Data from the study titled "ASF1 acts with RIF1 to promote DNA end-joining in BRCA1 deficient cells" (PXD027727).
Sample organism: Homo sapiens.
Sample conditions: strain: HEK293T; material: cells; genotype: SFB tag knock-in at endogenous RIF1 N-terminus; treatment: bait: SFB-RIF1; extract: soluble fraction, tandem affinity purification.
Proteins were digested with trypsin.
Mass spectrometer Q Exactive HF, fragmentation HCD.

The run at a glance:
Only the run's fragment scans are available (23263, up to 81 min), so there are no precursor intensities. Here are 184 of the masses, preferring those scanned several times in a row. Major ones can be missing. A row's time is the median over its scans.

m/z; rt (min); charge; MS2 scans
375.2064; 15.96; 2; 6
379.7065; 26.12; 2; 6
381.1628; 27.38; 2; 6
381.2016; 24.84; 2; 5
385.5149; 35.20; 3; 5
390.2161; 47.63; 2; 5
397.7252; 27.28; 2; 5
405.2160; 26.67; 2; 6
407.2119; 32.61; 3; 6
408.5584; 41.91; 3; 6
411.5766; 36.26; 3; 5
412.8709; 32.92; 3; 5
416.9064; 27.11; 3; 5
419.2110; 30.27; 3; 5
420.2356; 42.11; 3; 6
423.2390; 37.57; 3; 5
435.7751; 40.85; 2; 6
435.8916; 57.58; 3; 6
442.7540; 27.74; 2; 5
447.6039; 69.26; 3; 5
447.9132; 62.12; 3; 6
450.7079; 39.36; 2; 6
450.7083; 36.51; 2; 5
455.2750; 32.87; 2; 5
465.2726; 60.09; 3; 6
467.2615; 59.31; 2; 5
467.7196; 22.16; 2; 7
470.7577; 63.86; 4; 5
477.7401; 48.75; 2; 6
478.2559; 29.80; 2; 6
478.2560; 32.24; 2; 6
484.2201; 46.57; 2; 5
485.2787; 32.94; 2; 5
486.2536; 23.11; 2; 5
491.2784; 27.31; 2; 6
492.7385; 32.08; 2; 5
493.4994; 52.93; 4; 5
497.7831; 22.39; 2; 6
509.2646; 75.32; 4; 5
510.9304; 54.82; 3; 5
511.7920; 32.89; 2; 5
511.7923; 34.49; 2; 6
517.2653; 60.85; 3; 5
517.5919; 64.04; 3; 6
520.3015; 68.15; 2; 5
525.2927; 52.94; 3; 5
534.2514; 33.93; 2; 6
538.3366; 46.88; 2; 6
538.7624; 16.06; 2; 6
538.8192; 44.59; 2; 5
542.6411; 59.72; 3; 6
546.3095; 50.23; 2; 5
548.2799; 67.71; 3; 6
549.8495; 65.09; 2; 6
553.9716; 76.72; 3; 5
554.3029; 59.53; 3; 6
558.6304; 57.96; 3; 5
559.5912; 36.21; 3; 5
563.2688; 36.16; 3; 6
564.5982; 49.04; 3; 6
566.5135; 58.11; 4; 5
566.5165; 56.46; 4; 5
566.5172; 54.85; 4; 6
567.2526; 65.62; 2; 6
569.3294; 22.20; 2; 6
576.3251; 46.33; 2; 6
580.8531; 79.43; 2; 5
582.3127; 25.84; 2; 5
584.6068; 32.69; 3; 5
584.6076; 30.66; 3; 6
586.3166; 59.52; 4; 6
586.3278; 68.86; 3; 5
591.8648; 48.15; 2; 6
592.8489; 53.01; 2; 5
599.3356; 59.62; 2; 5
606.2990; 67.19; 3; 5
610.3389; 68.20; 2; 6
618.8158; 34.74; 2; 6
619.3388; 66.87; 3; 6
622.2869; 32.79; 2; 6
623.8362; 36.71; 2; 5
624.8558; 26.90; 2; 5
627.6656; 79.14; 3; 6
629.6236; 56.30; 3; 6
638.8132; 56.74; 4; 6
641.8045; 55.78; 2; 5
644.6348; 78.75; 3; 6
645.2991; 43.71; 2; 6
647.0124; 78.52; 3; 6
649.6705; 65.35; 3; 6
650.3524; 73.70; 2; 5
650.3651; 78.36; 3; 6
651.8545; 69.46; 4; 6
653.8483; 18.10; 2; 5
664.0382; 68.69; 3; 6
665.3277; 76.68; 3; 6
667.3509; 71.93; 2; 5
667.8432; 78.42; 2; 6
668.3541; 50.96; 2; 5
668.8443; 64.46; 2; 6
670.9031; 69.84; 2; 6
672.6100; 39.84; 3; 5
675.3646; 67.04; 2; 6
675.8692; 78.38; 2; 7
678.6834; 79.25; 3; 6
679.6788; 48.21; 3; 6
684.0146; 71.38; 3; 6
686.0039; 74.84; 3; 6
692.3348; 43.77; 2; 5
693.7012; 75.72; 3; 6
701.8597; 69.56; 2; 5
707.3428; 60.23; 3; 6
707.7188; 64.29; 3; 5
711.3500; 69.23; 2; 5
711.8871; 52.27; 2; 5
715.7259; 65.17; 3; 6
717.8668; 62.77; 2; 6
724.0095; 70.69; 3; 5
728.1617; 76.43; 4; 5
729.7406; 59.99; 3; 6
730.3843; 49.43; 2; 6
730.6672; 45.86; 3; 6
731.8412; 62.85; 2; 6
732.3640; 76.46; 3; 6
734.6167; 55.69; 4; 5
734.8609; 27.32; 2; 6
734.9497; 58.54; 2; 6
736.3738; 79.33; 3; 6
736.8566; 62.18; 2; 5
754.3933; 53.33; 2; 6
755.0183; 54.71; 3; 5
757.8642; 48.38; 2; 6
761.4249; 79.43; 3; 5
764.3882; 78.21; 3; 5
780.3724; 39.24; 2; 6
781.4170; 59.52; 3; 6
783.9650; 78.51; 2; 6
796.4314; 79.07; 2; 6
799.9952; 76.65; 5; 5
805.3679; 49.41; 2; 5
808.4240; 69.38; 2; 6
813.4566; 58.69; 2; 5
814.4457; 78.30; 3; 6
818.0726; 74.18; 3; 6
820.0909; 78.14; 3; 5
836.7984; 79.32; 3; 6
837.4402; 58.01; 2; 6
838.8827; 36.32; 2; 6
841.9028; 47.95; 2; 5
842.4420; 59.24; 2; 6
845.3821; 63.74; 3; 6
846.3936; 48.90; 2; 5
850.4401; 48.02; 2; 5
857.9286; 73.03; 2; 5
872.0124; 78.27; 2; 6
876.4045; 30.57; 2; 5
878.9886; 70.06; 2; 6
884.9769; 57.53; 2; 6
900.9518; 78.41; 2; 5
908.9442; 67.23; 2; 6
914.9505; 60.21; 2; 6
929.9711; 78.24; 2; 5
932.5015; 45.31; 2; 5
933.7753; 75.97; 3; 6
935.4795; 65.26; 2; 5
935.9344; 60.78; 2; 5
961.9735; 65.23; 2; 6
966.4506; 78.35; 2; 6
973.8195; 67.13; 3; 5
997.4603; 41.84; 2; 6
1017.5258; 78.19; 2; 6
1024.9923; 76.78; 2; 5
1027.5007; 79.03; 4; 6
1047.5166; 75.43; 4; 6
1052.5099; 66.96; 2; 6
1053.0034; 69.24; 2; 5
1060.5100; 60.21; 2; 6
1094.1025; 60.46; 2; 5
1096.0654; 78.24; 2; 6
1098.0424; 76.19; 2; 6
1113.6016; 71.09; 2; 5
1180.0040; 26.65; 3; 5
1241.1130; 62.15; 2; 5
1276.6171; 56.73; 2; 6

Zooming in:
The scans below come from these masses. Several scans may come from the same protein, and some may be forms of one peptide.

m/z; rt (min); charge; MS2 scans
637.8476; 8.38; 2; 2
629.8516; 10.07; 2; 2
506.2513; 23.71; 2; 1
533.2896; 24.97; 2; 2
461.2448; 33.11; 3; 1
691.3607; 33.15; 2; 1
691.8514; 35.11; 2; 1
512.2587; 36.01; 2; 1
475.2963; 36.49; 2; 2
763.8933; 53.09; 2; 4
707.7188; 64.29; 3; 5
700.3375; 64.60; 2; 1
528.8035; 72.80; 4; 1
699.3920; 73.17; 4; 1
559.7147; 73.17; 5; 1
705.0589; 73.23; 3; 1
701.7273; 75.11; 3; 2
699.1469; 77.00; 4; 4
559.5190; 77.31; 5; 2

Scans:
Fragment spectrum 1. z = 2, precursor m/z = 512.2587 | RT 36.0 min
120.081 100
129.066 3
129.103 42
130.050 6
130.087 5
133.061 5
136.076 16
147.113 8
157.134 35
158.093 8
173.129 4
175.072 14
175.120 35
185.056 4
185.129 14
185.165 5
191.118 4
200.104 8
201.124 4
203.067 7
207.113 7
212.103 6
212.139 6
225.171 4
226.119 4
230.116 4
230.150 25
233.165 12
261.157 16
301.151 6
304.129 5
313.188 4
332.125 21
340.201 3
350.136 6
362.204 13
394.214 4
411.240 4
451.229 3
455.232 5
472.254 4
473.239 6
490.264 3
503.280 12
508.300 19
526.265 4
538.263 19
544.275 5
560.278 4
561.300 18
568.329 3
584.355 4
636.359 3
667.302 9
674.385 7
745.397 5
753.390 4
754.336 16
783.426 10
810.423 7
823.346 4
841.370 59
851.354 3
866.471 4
Candidate: DSFLAQTKN
Certainty: 99%
Peak assignments: 120.081 (Imm-F); 133.061 (y1); 175.072 (a2); 185.056 (b2-H2O); 203.067 (b2); 261.157 (y2); 301.151 (internal AQT); 313.188 (internal LAQ); 332.125 (b3-H2O); 350.136 (b3); 362.204 (y3); 472.254 (y4-H2O); 473.239 (y4-NH3); 490.264 (y4); 544.275 (y5-NH3); 561.300 (y5); 674.385 (y6)

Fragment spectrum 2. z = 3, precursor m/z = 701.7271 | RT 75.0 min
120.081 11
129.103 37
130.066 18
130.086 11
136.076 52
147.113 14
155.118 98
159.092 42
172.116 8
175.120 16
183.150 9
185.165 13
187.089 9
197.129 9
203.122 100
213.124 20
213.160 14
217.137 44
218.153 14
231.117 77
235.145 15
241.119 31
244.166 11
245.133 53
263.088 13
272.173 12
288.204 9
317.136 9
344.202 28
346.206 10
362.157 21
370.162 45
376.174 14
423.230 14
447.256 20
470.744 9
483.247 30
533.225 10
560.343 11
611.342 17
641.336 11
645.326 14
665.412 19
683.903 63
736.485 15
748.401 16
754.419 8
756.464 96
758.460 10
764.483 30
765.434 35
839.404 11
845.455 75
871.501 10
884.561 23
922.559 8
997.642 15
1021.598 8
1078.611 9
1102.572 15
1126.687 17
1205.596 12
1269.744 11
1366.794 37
Candidate: VMMLVYPE[+14.0157]ELKPVLTQAK
Certainty: 85%
Peak assignments: 129.103 (y1-H2O); 130.086 (y1-NH3); 136.076 (Imm-Y); 147.113 (y1); 185.165 (internal LV-CO); 197.129 (internal PV); 203.122 (a2); 213.124 (internal PE[+14.0157]-CO); 213.160 (internal LV); 217.137 (internal ML-CO); 218.153 (y2); 231.117 (b2); 241.119 (internal PE[+14.0157]); 245.133 (internal ML); 263.088 (internal MM); 344.202 (internal MLV); 346.206 (y3); 362.157 (b3); 370.162 (internal PE[+14.0157]E); 376.174 (internal MML); 447.256 (y4); 483.247 (internal PE[+14.0157]EL); 533.225 (internal YPE[+14.0157]E); 560.343 (y5); 611.342 (internal PE[+14.0157]ELK); 683.903 (y12^2); 756.464 (y7); 765.434 (y13^2); 871.501 (y15^2); 884.561 (y8); 997.642 (y9); 1126.687 (y10); 1269.744 (y11); 1366.794 (y12)

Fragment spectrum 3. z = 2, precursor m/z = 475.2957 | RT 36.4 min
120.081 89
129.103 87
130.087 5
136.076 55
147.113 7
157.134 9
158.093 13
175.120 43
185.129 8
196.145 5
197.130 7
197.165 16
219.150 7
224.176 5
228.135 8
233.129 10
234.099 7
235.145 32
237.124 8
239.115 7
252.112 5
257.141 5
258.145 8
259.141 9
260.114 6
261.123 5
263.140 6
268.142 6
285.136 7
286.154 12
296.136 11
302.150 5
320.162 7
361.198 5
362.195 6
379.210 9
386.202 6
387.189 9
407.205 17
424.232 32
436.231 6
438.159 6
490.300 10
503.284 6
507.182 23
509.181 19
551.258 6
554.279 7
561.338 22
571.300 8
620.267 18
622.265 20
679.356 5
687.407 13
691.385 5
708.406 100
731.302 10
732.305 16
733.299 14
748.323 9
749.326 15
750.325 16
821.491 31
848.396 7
Candidate: KIFATLTR
Certainty: 99%
Peak assignments: 120.081 (Imm-F); 158.093 (y1-NH3); 175.120 (y1); 224.176 (b2-H2O); 259.141 (y2-NH3); 302.150 (internal FAT-H2O); 320.162 (internal FAT); 490.300 (y4); 561.338 (b5); 691.385 (y6-NH3); 708.406 (y6); 821.491 (y7)

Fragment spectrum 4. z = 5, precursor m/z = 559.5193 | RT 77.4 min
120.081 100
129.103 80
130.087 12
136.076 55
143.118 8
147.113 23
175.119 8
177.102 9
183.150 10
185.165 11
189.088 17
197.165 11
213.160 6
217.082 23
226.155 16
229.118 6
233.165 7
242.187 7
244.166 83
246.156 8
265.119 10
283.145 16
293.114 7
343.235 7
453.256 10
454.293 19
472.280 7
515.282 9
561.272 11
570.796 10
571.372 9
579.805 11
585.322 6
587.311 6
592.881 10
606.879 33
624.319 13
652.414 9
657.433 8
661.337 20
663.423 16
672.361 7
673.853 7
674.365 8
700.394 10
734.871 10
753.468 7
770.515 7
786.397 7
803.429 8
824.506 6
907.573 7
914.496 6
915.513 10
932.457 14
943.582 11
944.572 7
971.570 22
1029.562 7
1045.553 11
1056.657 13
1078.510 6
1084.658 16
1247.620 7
Candidate: KIFATLTRPLALFYENSKLDEVPK
Certainty: 99%
Peak assignments: 120.081 (Imm-F); 129.103 (y1-H2O); 130.087 (y1-NH3); 136.076 (Imm-Y); 147.113 (y1); 226.155 (y2-H2O); 229.118 (internal LD); 242.187 (b2); 244.166 (y2); 265.119 (internal YE-CO); 293.114 (internal YE); 343.235 (y3); 472.280 (y4); 515.282 (y9^2); 570.796 (y10-H2O^2); 579.805 (y10^2); 587.311 (y5); 606.879 (b11^2); 661.337 (y11^2); 663.423 (b12^2); 700.394 (y6); 734.871 (y12^2); 915.513 (y8); 1029.562 (y9)

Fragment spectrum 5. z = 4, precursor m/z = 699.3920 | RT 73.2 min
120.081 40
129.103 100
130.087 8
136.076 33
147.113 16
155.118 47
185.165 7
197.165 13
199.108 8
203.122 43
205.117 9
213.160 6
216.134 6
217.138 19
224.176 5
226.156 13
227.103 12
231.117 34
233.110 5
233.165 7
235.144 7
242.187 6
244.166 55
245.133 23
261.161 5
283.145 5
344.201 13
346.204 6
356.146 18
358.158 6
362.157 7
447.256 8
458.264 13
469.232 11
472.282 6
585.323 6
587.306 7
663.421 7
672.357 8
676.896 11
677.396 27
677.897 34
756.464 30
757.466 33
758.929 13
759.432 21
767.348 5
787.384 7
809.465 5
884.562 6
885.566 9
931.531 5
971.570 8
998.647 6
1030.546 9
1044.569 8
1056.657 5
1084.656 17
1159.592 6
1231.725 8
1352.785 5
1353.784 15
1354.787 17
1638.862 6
Compared with scan 4, the neutral mass is about 0.98 Da heavier. Shared peaks include scan 4's b2, b12^2, y1, y2, y4 and y5. Shifted by that mass: that scan's y9 to 1030.546.
Candidate: KIFATLTRPLALFYEN[+0.9840]SKLDEVPK
Certainty: 90%
Peak assignments: 120.081 (Imm-F); 129.103 (y1-H2O); 130.087 (y1-NH3); 136.076 (Imm-Y); 147.113 (y1); 224.176 (b2-H2O); 226.156 (y2-H2O); 242.187 (b2); 244.166 (y2); 458.264 (y8^2); 472.282 (y4); 587.306 (y5); 663.421 (b12^2); 757.466 (b7-H2O); 1030.546 (y9); 1159.592 (y10)

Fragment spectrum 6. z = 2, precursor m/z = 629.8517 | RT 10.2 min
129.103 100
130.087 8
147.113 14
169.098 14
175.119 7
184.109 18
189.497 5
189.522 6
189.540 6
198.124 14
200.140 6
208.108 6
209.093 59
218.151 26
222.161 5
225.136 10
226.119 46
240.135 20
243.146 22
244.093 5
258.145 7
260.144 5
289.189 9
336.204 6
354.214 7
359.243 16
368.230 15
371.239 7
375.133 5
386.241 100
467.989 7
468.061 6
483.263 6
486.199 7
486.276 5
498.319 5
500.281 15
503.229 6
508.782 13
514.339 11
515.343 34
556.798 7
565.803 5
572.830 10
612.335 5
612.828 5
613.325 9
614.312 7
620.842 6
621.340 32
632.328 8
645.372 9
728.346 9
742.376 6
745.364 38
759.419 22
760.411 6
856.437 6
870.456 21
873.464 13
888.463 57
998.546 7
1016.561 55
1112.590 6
Candidate: NKKENMKPAAK
Certainty: 99%
Peak assignments: 129.103 (y1-H2O); 130.087 (y1-NH3); 147.113 (y1); 169.098 (internal PA); 200.140 (y2-H2O); 218.151 (y2); 225.136 (b2-H2O); 226.119 (b2-NH3); 240.135 (internal PAA); 243.146 (b2); 244.093 (internal EN); 258.145 (internal KE); 260.144 (internal MK); 289.189 (y3); 354.214 (b3-NH3); 368.230 (y4-H2O); 371.239 (b3); 375.133 (internal ENM); 386.241 (y4); 483.263 (b4-NH3); 500.281 (b4); 503.229 (internal KENM); 508.782 (y9^2); 514.339 (y5); 556.798 (b10^2); 572.830 (y10^2); 620.842 (precursor-H2O^2); 621.340 (precursor-NH3^2); 645.372 (y6); 728.346 (b6-NH3); 745.364 (b6); 759.419 (y7); 856.437 (b7-NH3); 870.456 (y8-H2O); 873.464 (b7); 888.463 (y8); 998.546 (y9-H2O); 1016.561 (y9); 1112.590 (b10)

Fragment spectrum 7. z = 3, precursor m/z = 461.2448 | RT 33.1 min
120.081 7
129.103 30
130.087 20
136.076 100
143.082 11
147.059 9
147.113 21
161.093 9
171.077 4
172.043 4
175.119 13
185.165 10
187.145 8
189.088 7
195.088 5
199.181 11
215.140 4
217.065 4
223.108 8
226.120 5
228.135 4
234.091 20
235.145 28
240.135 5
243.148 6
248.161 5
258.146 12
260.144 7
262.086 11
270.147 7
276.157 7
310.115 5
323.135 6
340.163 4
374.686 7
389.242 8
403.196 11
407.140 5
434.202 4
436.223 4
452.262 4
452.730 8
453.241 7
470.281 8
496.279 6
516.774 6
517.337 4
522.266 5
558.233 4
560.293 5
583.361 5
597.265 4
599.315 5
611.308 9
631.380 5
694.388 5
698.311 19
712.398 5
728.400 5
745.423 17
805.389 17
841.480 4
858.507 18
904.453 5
Candidate: VYSC[+71.0371]LNNKLEK
Certainty: 90%
Peak assignments: 129.103 (y1-H2O); 130.087 (y1-NH3); 136.076 (Imm-Y); 147.113 (y1); 228.135 (internal LN); 234.091 (internal SC[+71.0371]-CO); 235.145 (a2); 243.148 (internal NK); 258.146 (y2-H2O); 262.086 (internal SC[+71.0371]); 276.157 (y2); 389.242 (y3); 516.774 (y8^2); 517.337 (y4); 560.293 (y9^2); 631.380 (y5); 728.400 (y6-NH3); 745.423 (y6); 841.480 (y7-NH3); 858.507 (y7)

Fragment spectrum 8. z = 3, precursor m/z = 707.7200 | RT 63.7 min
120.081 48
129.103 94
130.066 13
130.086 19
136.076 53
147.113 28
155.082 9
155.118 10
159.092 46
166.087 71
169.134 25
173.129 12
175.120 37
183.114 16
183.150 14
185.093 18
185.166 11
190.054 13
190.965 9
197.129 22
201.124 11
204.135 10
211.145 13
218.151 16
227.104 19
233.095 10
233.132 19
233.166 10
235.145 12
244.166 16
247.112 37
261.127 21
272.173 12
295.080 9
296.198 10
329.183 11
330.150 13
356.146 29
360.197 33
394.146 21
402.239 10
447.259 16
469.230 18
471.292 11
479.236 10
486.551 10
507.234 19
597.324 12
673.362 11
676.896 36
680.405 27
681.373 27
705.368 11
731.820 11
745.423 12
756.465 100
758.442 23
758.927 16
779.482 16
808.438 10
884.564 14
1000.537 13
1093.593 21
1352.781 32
Compared with scan 2, this peptide measures about 17.98 Da heavier. Recurring here: that scan's y1, y2, y4, y7 and y8.
Candidate: VM[+15.9949]M[+15.9949]LVYPEELKPVLTQAK
Certainty: 99%
Peak assignments: 129.103 (y1-H2O); 130.086 (y1-NH3); 136.076 (Imm-Y); 147.113 (y1); 183.114 (b2-CH4SO); 201.124 (y2-NH3); 218.151 (y2); 247.112 (b2); 329.183 (y3-NH3); 330.150 (b3-CH4SO); 356.146 (internal PEE); 360.197 (internal M[+15.9949]LV); 394.146 (b3); 447.259 (y4); 469.230 (internal PEEL); 479.236 (a4); 507.234 (b4); 597.324 (internal PEELK); 676.896 (y12^2); 705.368 (b6-CH4SO); 756.465 (y7); 884.564 (y8); 1352.781 (y12)

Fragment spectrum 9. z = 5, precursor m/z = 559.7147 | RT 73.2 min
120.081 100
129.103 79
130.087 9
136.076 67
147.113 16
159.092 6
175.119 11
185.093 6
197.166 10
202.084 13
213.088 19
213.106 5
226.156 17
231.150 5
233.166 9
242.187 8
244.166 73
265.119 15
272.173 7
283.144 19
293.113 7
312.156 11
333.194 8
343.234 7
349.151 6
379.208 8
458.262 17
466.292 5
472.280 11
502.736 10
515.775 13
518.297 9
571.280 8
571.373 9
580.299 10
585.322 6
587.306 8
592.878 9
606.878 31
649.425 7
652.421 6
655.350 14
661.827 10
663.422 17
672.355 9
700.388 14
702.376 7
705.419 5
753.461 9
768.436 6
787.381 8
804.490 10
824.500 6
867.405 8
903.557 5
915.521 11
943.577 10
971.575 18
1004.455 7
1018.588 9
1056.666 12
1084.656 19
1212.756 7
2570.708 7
The same neutral mass as scan 5, in a different charge state and at about the same time. The peaks in common include that scan's b2, b12^2, y1, y2, y4, y5 and y8^2.
Candidate: KIFATLTRPLALFYEN[+0.9840]SKLDEVPK
Certainty: 99%
Peak assignments: 120.081 (Imm-F); 129.103 (y1-H2O); 130.087 (y1-NH3); 136.076 (Imm-Y); 147.113 (y1); 226.156 (y2-H2O); 242.187 (b2); 244.166 (y2); 265.119 (internal YE-CO); 293.113 (internal YE); 343.234 (y3); 458.262 (y8^2); 466.292 (b8^2); 472.280 (y4); 515.775 (y9^2); 580.299 (y10^2); 587.306 (y5); 606.878 (b11^2); 661.827 (y11^2); 663.422 (b12^2); 700.388 (y6); 915.521 (y8); 1212.756 (b11)

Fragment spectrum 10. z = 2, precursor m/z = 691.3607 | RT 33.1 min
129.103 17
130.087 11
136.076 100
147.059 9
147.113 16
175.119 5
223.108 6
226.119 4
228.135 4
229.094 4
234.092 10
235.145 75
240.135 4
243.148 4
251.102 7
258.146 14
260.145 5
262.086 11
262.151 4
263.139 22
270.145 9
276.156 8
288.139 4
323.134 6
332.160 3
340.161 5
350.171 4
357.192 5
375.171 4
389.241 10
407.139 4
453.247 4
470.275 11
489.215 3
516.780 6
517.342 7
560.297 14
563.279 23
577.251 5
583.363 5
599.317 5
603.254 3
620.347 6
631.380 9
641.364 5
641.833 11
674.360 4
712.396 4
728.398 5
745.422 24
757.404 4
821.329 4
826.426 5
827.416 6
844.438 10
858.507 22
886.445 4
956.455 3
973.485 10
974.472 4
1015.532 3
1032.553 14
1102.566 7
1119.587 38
The same neutral mass as scan 7, in a different charge state and at about the same time. Recurring here: that scan's y1, y2, y3, y5, y6, y7, y8^2 and y9^2.
Candidate: VYSC[+71.0371]LNNKLEK
Certainty: 90%
Peak assignments: 129.103 (y1-H2O); 130.087 (y1-NH3); 136.076 (Imm-Y); 147.113 (y1); 223.108 (internal YS-CO); 228.135 (internal LN); 229.094 (internal NN); 234.092 (internal SC[+71.0371]-CO); 235.145 (a2); 243.148 (internal NK); 251.102 (internal YS); 258.146 (y2-H2O); 260.145 (internal C[+71.0371]L-CO); 262.086 (internal SC[+71.0371]); 263.139 (b2); 276.156 (y2); 288.139 (internal C[+71.0371]L); 332.160 (b3-H2O); 350.171 (b3); 357.192 (internal NNK); 375.171 (internal SC[+71.0371]L); 389.241 (y3); 470.275 (internal LNNK); 489.215 (internal SC[+71.0371]LN); 516.780 (y8^2); 560.297 (y9^2); 631.380 (y5); 641.833 (y10^2); 728.398 (y6-NH3); 745.422 (y6); 858.507 (y7); 1015.532 (y8-NH3); 1032.553 (y8); 1102.566 (y9-NH3); 1119.587 (y9)

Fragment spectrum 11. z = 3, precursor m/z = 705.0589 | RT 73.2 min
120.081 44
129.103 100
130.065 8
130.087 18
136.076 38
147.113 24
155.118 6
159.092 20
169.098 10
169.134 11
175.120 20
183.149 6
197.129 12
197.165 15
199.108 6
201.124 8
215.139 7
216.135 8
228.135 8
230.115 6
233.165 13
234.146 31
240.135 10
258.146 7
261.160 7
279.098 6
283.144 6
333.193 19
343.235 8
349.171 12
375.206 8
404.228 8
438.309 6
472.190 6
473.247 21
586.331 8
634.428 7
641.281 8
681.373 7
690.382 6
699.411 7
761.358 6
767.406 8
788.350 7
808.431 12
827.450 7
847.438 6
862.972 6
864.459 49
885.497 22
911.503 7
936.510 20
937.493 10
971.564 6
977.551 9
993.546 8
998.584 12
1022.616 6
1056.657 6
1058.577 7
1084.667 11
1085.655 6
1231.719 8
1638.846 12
Candidate: KIFATLTRPLALFYEN[+0.9840]SK
Certainty: 90%
Peak assignments: 120.081 (Imm-F); 129.103 (y1-H2O); 130.087 (y1-NH3); 136.076 (Imm-Y); 147.113 (y1); 216.135 (y2-H2O); 234.146 (y2); 349.171 (y3); 641.281 (y5); 788.350 (y6); 827.450 (y14^2); 862.972 (y15^2); 936.510 (y16^2)

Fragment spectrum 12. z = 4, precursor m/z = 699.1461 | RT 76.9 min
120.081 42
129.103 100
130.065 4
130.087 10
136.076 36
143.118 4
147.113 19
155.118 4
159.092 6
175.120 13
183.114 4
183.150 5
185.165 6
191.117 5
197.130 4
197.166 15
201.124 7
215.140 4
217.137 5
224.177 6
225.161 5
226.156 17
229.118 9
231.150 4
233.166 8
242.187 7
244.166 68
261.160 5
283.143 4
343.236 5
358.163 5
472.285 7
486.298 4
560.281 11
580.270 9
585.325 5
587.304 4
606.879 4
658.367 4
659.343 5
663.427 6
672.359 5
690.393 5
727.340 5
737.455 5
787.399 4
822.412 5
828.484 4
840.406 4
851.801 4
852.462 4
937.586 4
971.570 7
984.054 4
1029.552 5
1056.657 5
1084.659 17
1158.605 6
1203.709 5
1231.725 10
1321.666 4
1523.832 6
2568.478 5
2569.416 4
The same neutral mass as scan 4, at another charge. The peaks in common include scan 4's b2, b11^2, b12^2, y1, y2, y3, y5 and y9.
Candidate: KIFATLTRPLALFYENSKLDEVPK
Certainty: 99%
Peak assignments: 120.081 (Imm-F); 129.103 (y1-H2O); 130.087 (y1-NH3); 136.076 (Imm-Y); 147.113 (y1); 224.177 (b2-H2O); 225.161 (b2-NH3); 226.156 (y2-H2O); 242.187 (b2); 244.166 (y2); 343.236 (y3); 358.163 (internal LDE); 587.304 (y5); 606.879 (b11^2); 663.427 (b12^2); 828.484 (y7); 1029.552 (y9); 1158.605 (y10); 1321.666 (y11)

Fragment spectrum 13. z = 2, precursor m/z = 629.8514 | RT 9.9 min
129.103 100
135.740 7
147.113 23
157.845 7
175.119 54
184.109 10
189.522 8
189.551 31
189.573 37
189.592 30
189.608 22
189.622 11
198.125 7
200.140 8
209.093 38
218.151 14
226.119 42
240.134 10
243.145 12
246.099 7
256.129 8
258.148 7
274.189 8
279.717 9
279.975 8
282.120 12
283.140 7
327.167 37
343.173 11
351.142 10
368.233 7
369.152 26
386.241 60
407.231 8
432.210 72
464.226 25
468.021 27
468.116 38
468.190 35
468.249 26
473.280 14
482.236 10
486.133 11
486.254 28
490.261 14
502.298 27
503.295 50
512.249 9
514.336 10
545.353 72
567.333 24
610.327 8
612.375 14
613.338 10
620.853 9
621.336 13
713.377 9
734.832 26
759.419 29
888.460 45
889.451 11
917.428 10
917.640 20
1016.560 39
The same precursor as scan 6 and at about the same time. Recurring here: that scan's b2, y1, y2, y4, y5, y7, y8 and y9.
Candidate: NKKENMKPAAK
Certainty: 99%
Peak assignments: 129.103 (y1-H2O); 147.113 (y1); 200.140 (y2-H2O); 218.151 (y2); 226.119 (b2-NH3); 240.134 (internal PAA); 243.145 (b2); 368.233 (y4-H2O); 386.241 (y4); 514.336 (y5); 621.336 (precursor-NH3^2); 759.419 (y7); 888.460 (y8); 1016.560 (y9)

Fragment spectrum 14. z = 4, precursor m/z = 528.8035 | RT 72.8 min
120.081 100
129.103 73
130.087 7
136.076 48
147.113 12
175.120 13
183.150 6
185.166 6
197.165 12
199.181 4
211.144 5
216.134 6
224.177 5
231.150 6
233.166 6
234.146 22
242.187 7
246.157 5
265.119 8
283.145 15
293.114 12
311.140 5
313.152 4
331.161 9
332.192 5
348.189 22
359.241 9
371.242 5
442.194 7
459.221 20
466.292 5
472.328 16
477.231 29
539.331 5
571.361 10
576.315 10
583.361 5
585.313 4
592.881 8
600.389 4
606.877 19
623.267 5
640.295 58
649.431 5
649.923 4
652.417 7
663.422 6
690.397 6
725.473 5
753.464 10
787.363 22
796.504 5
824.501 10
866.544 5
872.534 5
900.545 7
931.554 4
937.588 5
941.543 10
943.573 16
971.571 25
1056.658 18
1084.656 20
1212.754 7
Against scan 11, the neutral mass is about 0.97 Da lighter. Recurring here: that scan's y1 and y2. Shifted by that mass: that scan's y6 to 787.363.
Candidate: KIFATLTRPLALFYENSK
Certainty: 99%
Peak assignments: 120.081 (Imm-F); 129.103 (y1-H2O); 130.087 (y1-NH3); 136.076 (Imm-Y); 147.113 (y1); 183.150 (internal PL-CO); 211.144 (internal PL); 216.134 (y2-H2O); 224.177 (b2-H2O); 234.146 (y2); 242.187 (b2); 265.119 (internal YE-CO); 283.145 (internal FY-CO); 293.114 (internal YE); 311.140 (internal FY); 331.161 (y3-NH3); 348.189 (y3); 371.242 (b3-H2O); 459.221 (y4-H2O); 466.292 (b8^2); 477.231 (y4); 571.361 (b10^2); 606.877 (b11^2); 623.267 (y5-NH3); 640.295 (y5); 663.422 (b12^2); 787.363 (y6); 1212.754 (b11)

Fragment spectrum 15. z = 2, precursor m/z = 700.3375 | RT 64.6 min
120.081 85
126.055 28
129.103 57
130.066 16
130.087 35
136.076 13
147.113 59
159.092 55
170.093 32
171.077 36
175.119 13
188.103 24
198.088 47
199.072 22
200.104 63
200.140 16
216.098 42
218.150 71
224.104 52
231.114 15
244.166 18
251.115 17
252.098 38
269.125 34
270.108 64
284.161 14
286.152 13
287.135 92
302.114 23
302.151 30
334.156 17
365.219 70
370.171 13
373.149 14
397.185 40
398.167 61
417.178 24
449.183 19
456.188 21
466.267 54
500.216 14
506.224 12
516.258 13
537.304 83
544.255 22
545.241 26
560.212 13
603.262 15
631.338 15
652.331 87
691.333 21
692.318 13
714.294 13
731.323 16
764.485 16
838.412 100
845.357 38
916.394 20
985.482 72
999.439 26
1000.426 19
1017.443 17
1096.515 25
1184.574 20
Candidate: QSAQFWN[+0.9840]ATFAK
Certainty: 99%
Peak assignments: 120.081 (Imm-F); 129.103 (y1-H2O); 130.087 (y1-NH3); 147.113 (y1); 159.092 (Imm-W); 188.103 (a2); 198.088 (b2-H2O); 199.072 (b2-NH3); 200.104 (internal AQ); 200.140 (y2-H2O); 216.098 (b2); 218.150 (y2); 269.125 (b3-H2O); 270.108 (b3-NH3); 287.135 (b3); 302.114 (internal WN[+0.9840]); 334.156 (internal FW); 365.219 (y3); 373.149 (internal WN[+0.9840]A); 397.185 (b4-H2O); 398.167 (b4-NH3); 449.183 (internal FWN[+0.9840]); 466.267 (y4); 537.304 (y5); 544.255 (b5-H2O); 545.241 (b5-NH3); 652.331 (y6); 691.333 (precursor-H2O^2); 731.323 (b6-NH3); 838.412 (y7); 845.357 (b7-H2O); 916.394 (b8-H2O); 985.482 (y8); 1017.443 (b9-H2O); 1096.515 (y9-NH3); 1184.574 (y10)

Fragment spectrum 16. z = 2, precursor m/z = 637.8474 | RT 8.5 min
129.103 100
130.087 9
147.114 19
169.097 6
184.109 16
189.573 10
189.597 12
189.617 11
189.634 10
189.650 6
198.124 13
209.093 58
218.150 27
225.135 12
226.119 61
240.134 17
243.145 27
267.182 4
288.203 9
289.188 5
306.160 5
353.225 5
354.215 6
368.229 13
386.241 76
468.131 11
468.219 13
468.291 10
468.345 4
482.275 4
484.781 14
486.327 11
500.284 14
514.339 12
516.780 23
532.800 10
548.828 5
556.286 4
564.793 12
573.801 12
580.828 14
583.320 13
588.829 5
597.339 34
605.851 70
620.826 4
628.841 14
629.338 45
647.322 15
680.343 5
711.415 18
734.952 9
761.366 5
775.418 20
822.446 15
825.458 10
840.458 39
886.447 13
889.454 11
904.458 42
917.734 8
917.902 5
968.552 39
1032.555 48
Against scan 6, this peptide measures about 15.99 Da heavier. Shared peaks include that scan's b2, b4, y1, y2, y3, y4 and y5. Moved by the same mass, divided by the ion's charge: scan 6's b6 to 761.366, b7 to 889.454, b10^2 to 564.793, y7 to 775.418, y8 to 904.458.
Candidate: NKKENM[+15.9949]KPAAK
Certainty: 99%
Peak assignments: 129.103 (y1-H2O); 130.087 (y1-NH3); 147.114 (y1); 169.097 (internal PA); 218.150 (y2); 225.135 (b2-H2O); 226.119 (b2-NH3); 240.134 (internal PAA); 243.145 (b2); 289.188 (y3); 354.215 (b3-NH3); 368.229 (y4-H2O); 386.241 (y4); 482.275 (b4-H2O); 484.781 (y9-CH4SO^2); 500.284 (b4); 514.339 (y5); 516.780 (y9^2); 548.828 (y10-CH4SO^2); 556.286 (b10-NH3^2); 564.793 (b10^2); 580.828 (y10^2); 605.851 (precursor-CH4SO^2); 628.841 (precursor-H2O^2); 629.338 (precursor-NH3^2); 711.415 (y7-CH4SO); 761.366 (b6); 775.418 (y7); 825.458 (b7-CH4SO); 840.458 (y8-CH4SO); 886.447 (y8-H2O); 889.454 (b7); 904.458 (y8); 968.552 (y9-CH4SO); 1032.555 (y9)

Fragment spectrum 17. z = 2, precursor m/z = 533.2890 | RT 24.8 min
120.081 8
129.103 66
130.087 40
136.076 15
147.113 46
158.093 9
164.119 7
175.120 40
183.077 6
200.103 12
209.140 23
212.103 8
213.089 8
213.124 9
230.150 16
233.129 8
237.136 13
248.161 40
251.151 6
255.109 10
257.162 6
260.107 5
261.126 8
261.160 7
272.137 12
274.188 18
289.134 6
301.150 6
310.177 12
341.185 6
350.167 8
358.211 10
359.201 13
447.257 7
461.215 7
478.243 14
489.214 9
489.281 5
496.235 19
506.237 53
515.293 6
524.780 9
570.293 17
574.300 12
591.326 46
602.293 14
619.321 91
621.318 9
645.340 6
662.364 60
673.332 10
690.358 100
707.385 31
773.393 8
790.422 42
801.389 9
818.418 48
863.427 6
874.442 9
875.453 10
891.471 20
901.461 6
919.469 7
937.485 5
Candidate: RDSFLAQTK
Certainty: 99%
Peak assignments: 120.081 (Imm-F); 129.103 (y1-H2O); 130.087 (y1-NH3); 147.113 (y1); 200.103 (internal AQ); 230.150 (y2-H2O); 248.161 (y2); 255.109 (b2-NH3); 261.160 (internal FL); 272.137 (b2); 301.150 (internal AQT); 358.211 (y3-H2O); 447.257 (y4); 478.243 (a4); 489.214 (b4-NH3); 506.237 (b4); 524.780 (precursor-NH3^2); 591.326 (a5); 602.293 (b5-NH3); 619.321 (b5); 662.364 (a6); 673.332 (b6-NH3); 690.358 (b6); 790.422 (a7); 801.389 (b7-NH3); 818.418 (b7); 891.471 (a8); 901.461 (b8-H2O); 919.469 (b8)

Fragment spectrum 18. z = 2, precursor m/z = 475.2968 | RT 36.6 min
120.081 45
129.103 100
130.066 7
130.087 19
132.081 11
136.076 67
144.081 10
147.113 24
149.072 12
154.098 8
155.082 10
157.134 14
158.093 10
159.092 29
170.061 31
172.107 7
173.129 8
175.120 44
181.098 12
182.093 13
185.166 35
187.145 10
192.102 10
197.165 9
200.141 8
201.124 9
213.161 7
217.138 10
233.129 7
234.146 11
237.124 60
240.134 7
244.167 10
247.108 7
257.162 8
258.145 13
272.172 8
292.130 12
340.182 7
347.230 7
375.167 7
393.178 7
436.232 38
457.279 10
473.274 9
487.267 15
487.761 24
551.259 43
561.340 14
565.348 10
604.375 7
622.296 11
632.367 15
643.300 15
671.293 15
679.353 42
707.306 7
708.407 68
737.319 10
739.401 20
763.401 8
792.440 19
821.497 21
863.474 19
Same precursor as scan 3 and at about the same time. Recurring here: scan 3's b5, y1, y6 and y7.
Candidate: KIFATLTR
Certainty: 98%
Peak assignments: 120.081 (Imm-F); 158.093 (y1-NH3); 175.120 (y1); 272.172 (b5-H2O^2); 473.274 (y4-NH3); 561.340 (b5); 708.407 (y6); 821.497 (y7)

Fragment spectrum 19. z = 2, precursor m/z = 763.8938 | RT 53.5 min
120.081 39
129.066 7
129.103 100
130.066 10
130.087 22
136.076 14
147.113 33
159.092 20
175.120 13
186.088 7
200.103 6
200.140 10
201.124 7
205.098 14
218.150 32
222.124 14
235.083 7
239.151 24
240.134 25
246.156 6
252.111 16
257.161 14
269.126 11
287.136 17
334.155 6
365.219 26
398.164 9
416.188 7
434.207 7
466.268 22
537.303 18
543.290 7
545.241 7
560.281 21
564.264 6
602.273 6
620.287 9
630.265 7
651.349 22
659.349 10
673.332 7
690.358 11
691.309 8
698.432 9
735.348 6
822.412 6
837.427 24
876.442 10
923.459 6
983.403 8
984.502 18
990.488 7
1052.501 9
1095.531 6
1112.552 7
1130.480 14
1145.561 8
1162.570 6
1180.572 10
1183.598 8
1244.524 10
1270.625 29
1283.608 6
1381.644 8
Relative to scan 15, this peptide measures about 127.11 Da heavier. Recurring here: scan 15's y1, y2, y3, y4 and y5.
Candidate: KQSAQFWNATFAK
Certainty: 99%
Peak assignments: 120.081 (Imm-F); 129.103 (y1-H2O); 130.087 (y1-NH3); 147.113 (y1); 159.092 (Imm-W); 186.088 (internal NA); 200.103 (internal AQ); 200.140 (y2-H2O); 201.124 (y2-NH3); 218.150 (y2); 239.151 (b2-H2O); 240.134 (b2-NH3); 257.161 (b2); 269.126 (internal QSA-H2O); 287.136 (internal QSA); 334.155 (internal FW); 365.219 (y3); 434.207 (internal SAQF); 466.268 (y4); 537.303 (y5); 543.290 (b5); 651.349 (y6); 673.332 (b6-NH3); 690.358 (b6); 837.427 (y7); 876.442 (b7); 984.502 (y8); 990.488 (b8); 1095.531 (y9-NH3); 1112.552 (y9); 1162.570 (b10); 1183.598 (y10); 1270.625 (y11)

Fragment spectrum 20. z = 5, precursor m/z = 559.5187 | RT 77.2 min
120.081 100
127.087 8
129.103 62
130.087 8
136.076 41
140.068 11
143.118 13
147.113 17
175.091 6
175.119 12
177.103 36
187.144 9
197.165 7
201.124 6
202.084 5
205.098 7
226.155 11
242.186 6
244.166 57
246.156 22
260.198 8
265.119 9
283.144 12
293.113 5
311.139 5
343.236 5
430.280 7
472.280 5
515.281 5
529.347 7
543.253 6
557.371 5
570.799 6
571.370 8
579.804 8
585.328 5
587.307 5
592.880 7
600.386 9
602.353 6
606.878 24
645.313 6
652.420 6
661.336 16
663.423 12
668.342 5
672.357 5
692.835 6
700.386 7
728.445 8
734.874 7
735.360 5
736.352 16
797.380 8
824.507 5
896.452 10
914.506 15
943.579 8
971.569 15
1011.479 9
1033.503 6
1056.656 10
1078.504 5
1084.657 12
Same neutral mass as scan 12, in a different charge state and at about the same time. The peaks in common include that scan's b2, b11^2, b12^2, y1, y2, y3 and y5.
Candidate: KIFATLTRPLALFYENSKLDEVPK
Certainty: 99%
Peak assignments: 120.081 (Imm-F); 129.103 (y1-H2O); 130.087 (y1-NH3); 136.076 (Imm-Y); 147.113 (y1); 202.084 (internal NS); 226.155 (y2-H2O); 242.186 (b2); 244.166 (y2); 265.119 (internal YE-CO); 283.144 (internal FY-CO); 293.113 (internal YE); 311.139 (internal FY); 343.236 (y3); 472.280 (y4); 515.281 (y9^2); 570.799 (y10-H2O^2); 579.804 (y10^2); 587.307 (y5); 606.878 (b11^2); 661.336 (y11^2); 663.423 (b12^2); 700.386 (y6); 728.445 (b13-NH3^2); 734.874 (y12^2)

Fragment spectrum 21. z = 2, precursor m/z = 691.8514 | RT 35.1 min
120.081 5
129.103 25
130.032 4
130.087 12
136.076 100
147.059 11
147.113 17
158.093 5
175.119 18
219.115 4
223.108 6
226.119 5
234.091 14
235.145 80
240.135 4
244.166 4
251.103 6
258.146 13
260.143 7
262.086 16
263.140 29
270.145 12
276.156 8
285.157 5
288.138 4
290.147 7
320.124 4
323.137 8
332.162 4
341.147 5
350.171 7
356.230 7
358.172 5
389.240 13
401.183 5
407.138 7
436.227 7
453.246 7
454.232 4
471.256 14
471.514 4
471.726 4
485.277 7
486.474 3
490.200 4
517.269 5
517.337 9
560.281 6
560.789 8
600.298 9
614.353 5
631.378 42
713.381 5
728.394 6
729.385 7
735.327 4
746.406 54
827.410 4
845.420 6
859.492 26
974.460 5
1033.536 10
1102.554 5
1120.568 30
Against scan 7, this peptide measures about 0.98 Da heavier. The peaks in common include scan 7's y1, y2, y3, y4 and y5. Shifted by that mass, divided by the ion's charge: scan 7's y6 to 746.406, y7 to 859.492, y8^2 to 517.269, y9^2 to 560.789.
Candidate: VYSC[+71.0371]LN[+0.9840]NKLEK
Certainty: 90%
Peak assignments: 129.103 (y1-H2O); 130.087 (y1-NH3); 136.076 (Imm-Y); 147.113 (y1); 223.108 (internal YS-CO); 234.091 (internal SC[+71.0371]-CO); 235.145 (a2); 251.103 (internal YS); 258.146 (y2-H2O); 260.143 (internal C[+71.0371]L-CO); 262.086 (internal SC[+71.0371]); 263.140 (b2); 276.156 (y2); 288.138 (internal C[+71.0371]L); 332.162 (b3-H2O); 350.171 (b3); 356.230 (internal NKL); 358.172 (internal N[+0.9840]NK); 389.240 (y3); 471.256 (internal LN[+0.9840]NK); 485.277 (internal NKLE); 490.200 (internal SC[+71.0371]LN[+0.9840]); 517.269 (y8^2); 517.337 (y4); 560.789 (y9^2); 614.353 (y5-NH3); 631.378 (y5); 728.394 (y6-H2O); 729.385 (y6-NH3); 746.406 (y6); 859.492 (y7); 1033.536 (y8); 1102.554 (y9-H2O); 1120.568 (y9)

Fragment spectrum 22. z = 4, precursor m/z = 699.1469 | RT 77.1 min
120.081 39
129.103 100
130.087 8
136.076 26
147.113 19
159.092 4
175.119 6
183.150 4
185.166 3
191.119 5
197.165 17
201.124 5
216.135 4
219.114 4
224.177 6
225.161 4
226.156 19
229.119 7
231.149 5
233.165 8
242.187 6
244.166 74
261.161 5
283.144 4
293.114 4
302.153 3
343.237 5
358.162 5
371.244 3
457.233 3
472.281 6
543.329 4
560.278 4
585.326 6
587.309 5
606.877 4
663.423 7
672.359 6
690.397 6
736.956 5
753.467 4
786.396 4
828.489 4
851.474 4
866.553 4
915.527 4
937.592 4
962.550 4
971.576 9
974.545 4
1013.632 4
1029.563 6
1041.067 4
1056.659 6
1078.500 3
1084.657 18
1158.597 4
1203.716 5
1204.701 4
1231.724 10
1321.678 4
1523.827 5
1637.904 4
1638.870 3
Same neutral mass as scan 20, at another charge and at about the same time. The peaks in common include that scan's b2, b11^2, b12^2, y1, y2, y3, y4 and y5.
Candidate: KIFATLTRPLALFYENSKLDEVPK
Certainty: 99%
Peak assignments: 120.081 (Imm-F); 129.103 (y1-H2O); 130.087 (y1-NH3); 136.076 (Imm-Y); 147.113 (y1); 191.119 (internal FA-CO); 201.124 (internal LD-CO); 216.135 (internal SK); 219.114 (internal FA); 224.177 (b2-H2O); 225.161 (b2-NH3); 226.156 (y2-H2O); 229.119 (internal LD); 233.165 (internal IF-CO); 242.187 (b2); 244.166 (y2); 261.161 (internal IF); 293.114 (internal YE); 343.237 (y3); 358.162 (internal LDE); 371.244 (b3-H2O); 457.233 (internal LDEV); 472.281 (y4); 543.329 (b5-H2O); 587.309 (y5); 606.877 (b11^2); 663.423 (b12^2); 736.956 (b13^2); 828.489 (y7); 851.474 (y22^3); 915.527 (y8); 974.545 (b17-H2O^2); 1029.563 (y9); 1158.597 (y10); 1321.678 (y11)

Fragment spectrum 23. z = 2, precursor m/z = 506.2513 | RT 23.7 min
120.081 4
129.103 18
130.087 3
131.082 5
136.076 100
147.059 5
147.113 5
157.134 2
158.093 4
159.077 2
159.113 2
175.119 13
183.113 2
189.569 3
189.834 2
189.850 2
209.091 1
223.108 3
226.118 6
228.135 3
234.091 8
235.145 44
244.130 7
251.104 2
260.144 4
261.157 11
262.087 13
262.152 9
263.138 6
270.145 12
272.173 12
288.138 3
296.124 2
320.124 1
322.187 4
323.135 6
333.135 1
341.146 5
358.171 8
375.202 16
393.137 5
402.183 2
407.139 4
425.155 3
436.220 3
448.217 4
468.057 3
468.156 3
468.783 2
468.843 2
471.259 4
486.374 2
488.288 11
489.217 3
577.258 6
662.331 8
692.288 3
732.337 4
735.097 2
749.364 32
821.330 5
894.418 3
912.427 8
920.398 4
Against scan 10, this peptide measures about 370.22 Da lighter. The peaks in common include scan 10's b2 and y1. Shifted by that mass: that scan's y5 to 261.157 (y2 here), y6 to 375.202 (y3 here), y7 to 488.288 (y4 here), y8 to 662.331 (y5 here), y9 to 749.364 (y6 here).
Candidate: VYSC[+71.0371]LNNK
Certainty: 90%
Peak assignments: 129.103 (y1-H2O); 130.087 (y1-NH3); 136.076 (Imm-Y); 147.113 (y1); 223.108 (internal YS-CO); 228.135 (internal LN); 234.091 (internal SC[+71.0371]-CO); 235.145 (a2); 244.130 (y2-NH3); 251.104 (internal YS); 260.144 (internal C[+71.0371]L-CO); 261.157 (y2); 262.087 (internal SC[+71.0371]); 263.138 (b2); 288.138 (internal C[+71.0371]L); 358.171 (y3-NH3); 375.202 (y3); 402.183 (internal C[+71.0371]LN); 471.259 (y4-NH3); 488.288 (y4); 489.217 (internal SC[+71.0371]LN); 662.331 (y5); 732.337 (y6-NH3); 749.364 (y6); 894.418 (y7-H2O); 912.427 (y7)

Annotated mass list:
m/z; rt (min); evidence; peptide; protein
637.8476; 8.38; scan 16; NKKENM[+15.9949]KPAAK; RIF1
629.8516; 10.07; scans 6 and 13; NKKENMKPAAK; RIF1
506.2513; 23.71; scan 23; VYSC[+71.0371]LNNK; RIF1
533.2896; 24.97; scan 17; RDSFLAQTK; RIF1
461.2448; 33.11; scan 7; VYSC[+71.0371]LNNKLEK; RIF1
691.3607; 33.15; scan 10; VYSC[+71.0371]LNNKLEK; RIF1
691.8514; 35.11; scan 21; VYSC[+71.0371]LN[+0.9840]NKLEK; RIF1
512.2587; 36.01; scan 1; DSFLAQTKN; RIF1
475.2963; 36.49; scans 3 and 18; KIFATLTR; RIF1
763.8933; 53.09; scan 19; KQSAQFWNATFAK; RIF1
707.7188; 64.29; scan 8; VM[+15.9949]M[+15.9949]LVYPEELKPVLTQAK; RIF1
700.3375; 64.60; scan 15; QSAQFWN[+0.9840]ATFAK; RIF1
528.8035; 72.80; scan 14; KIFATLTRPLALFYENSK; RIF1
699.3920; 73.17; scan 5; KIFATLTRPLALFYEN[+0.9840]SKLDEVPK; RIF1
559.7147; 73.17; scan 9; KIFATLTRPLALFYEN[+0.9840]SKLDEVPK; RIF1
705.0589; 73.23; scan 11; KIFATLTRPLALFYEN[+0.9840]SK; RIF1
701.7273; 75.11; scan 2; VMMLVYPE[+14.0157]ELKPVLTQAK; RIF1
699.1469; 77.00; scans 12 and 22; KIFATLTRPLALFYENSKLDEVPK; RIF1
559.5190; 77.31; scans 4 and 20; KIFATLTRPLALFYENSKLDEVPK; RIF1

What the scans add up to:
- Scans 1, 2, 3, 4, 5, 6, 7, 8, 9, 10, 11, 12, 13, 14, 15, 16, 17, 18, 19, 20, 21, 22 and 23: 11 peptides of Telomere-associated protein RIF1 (RIF1, Q5UIP0). These scans cover residues 853-887, 929-959 and 1006-1025 of its 2472 residues.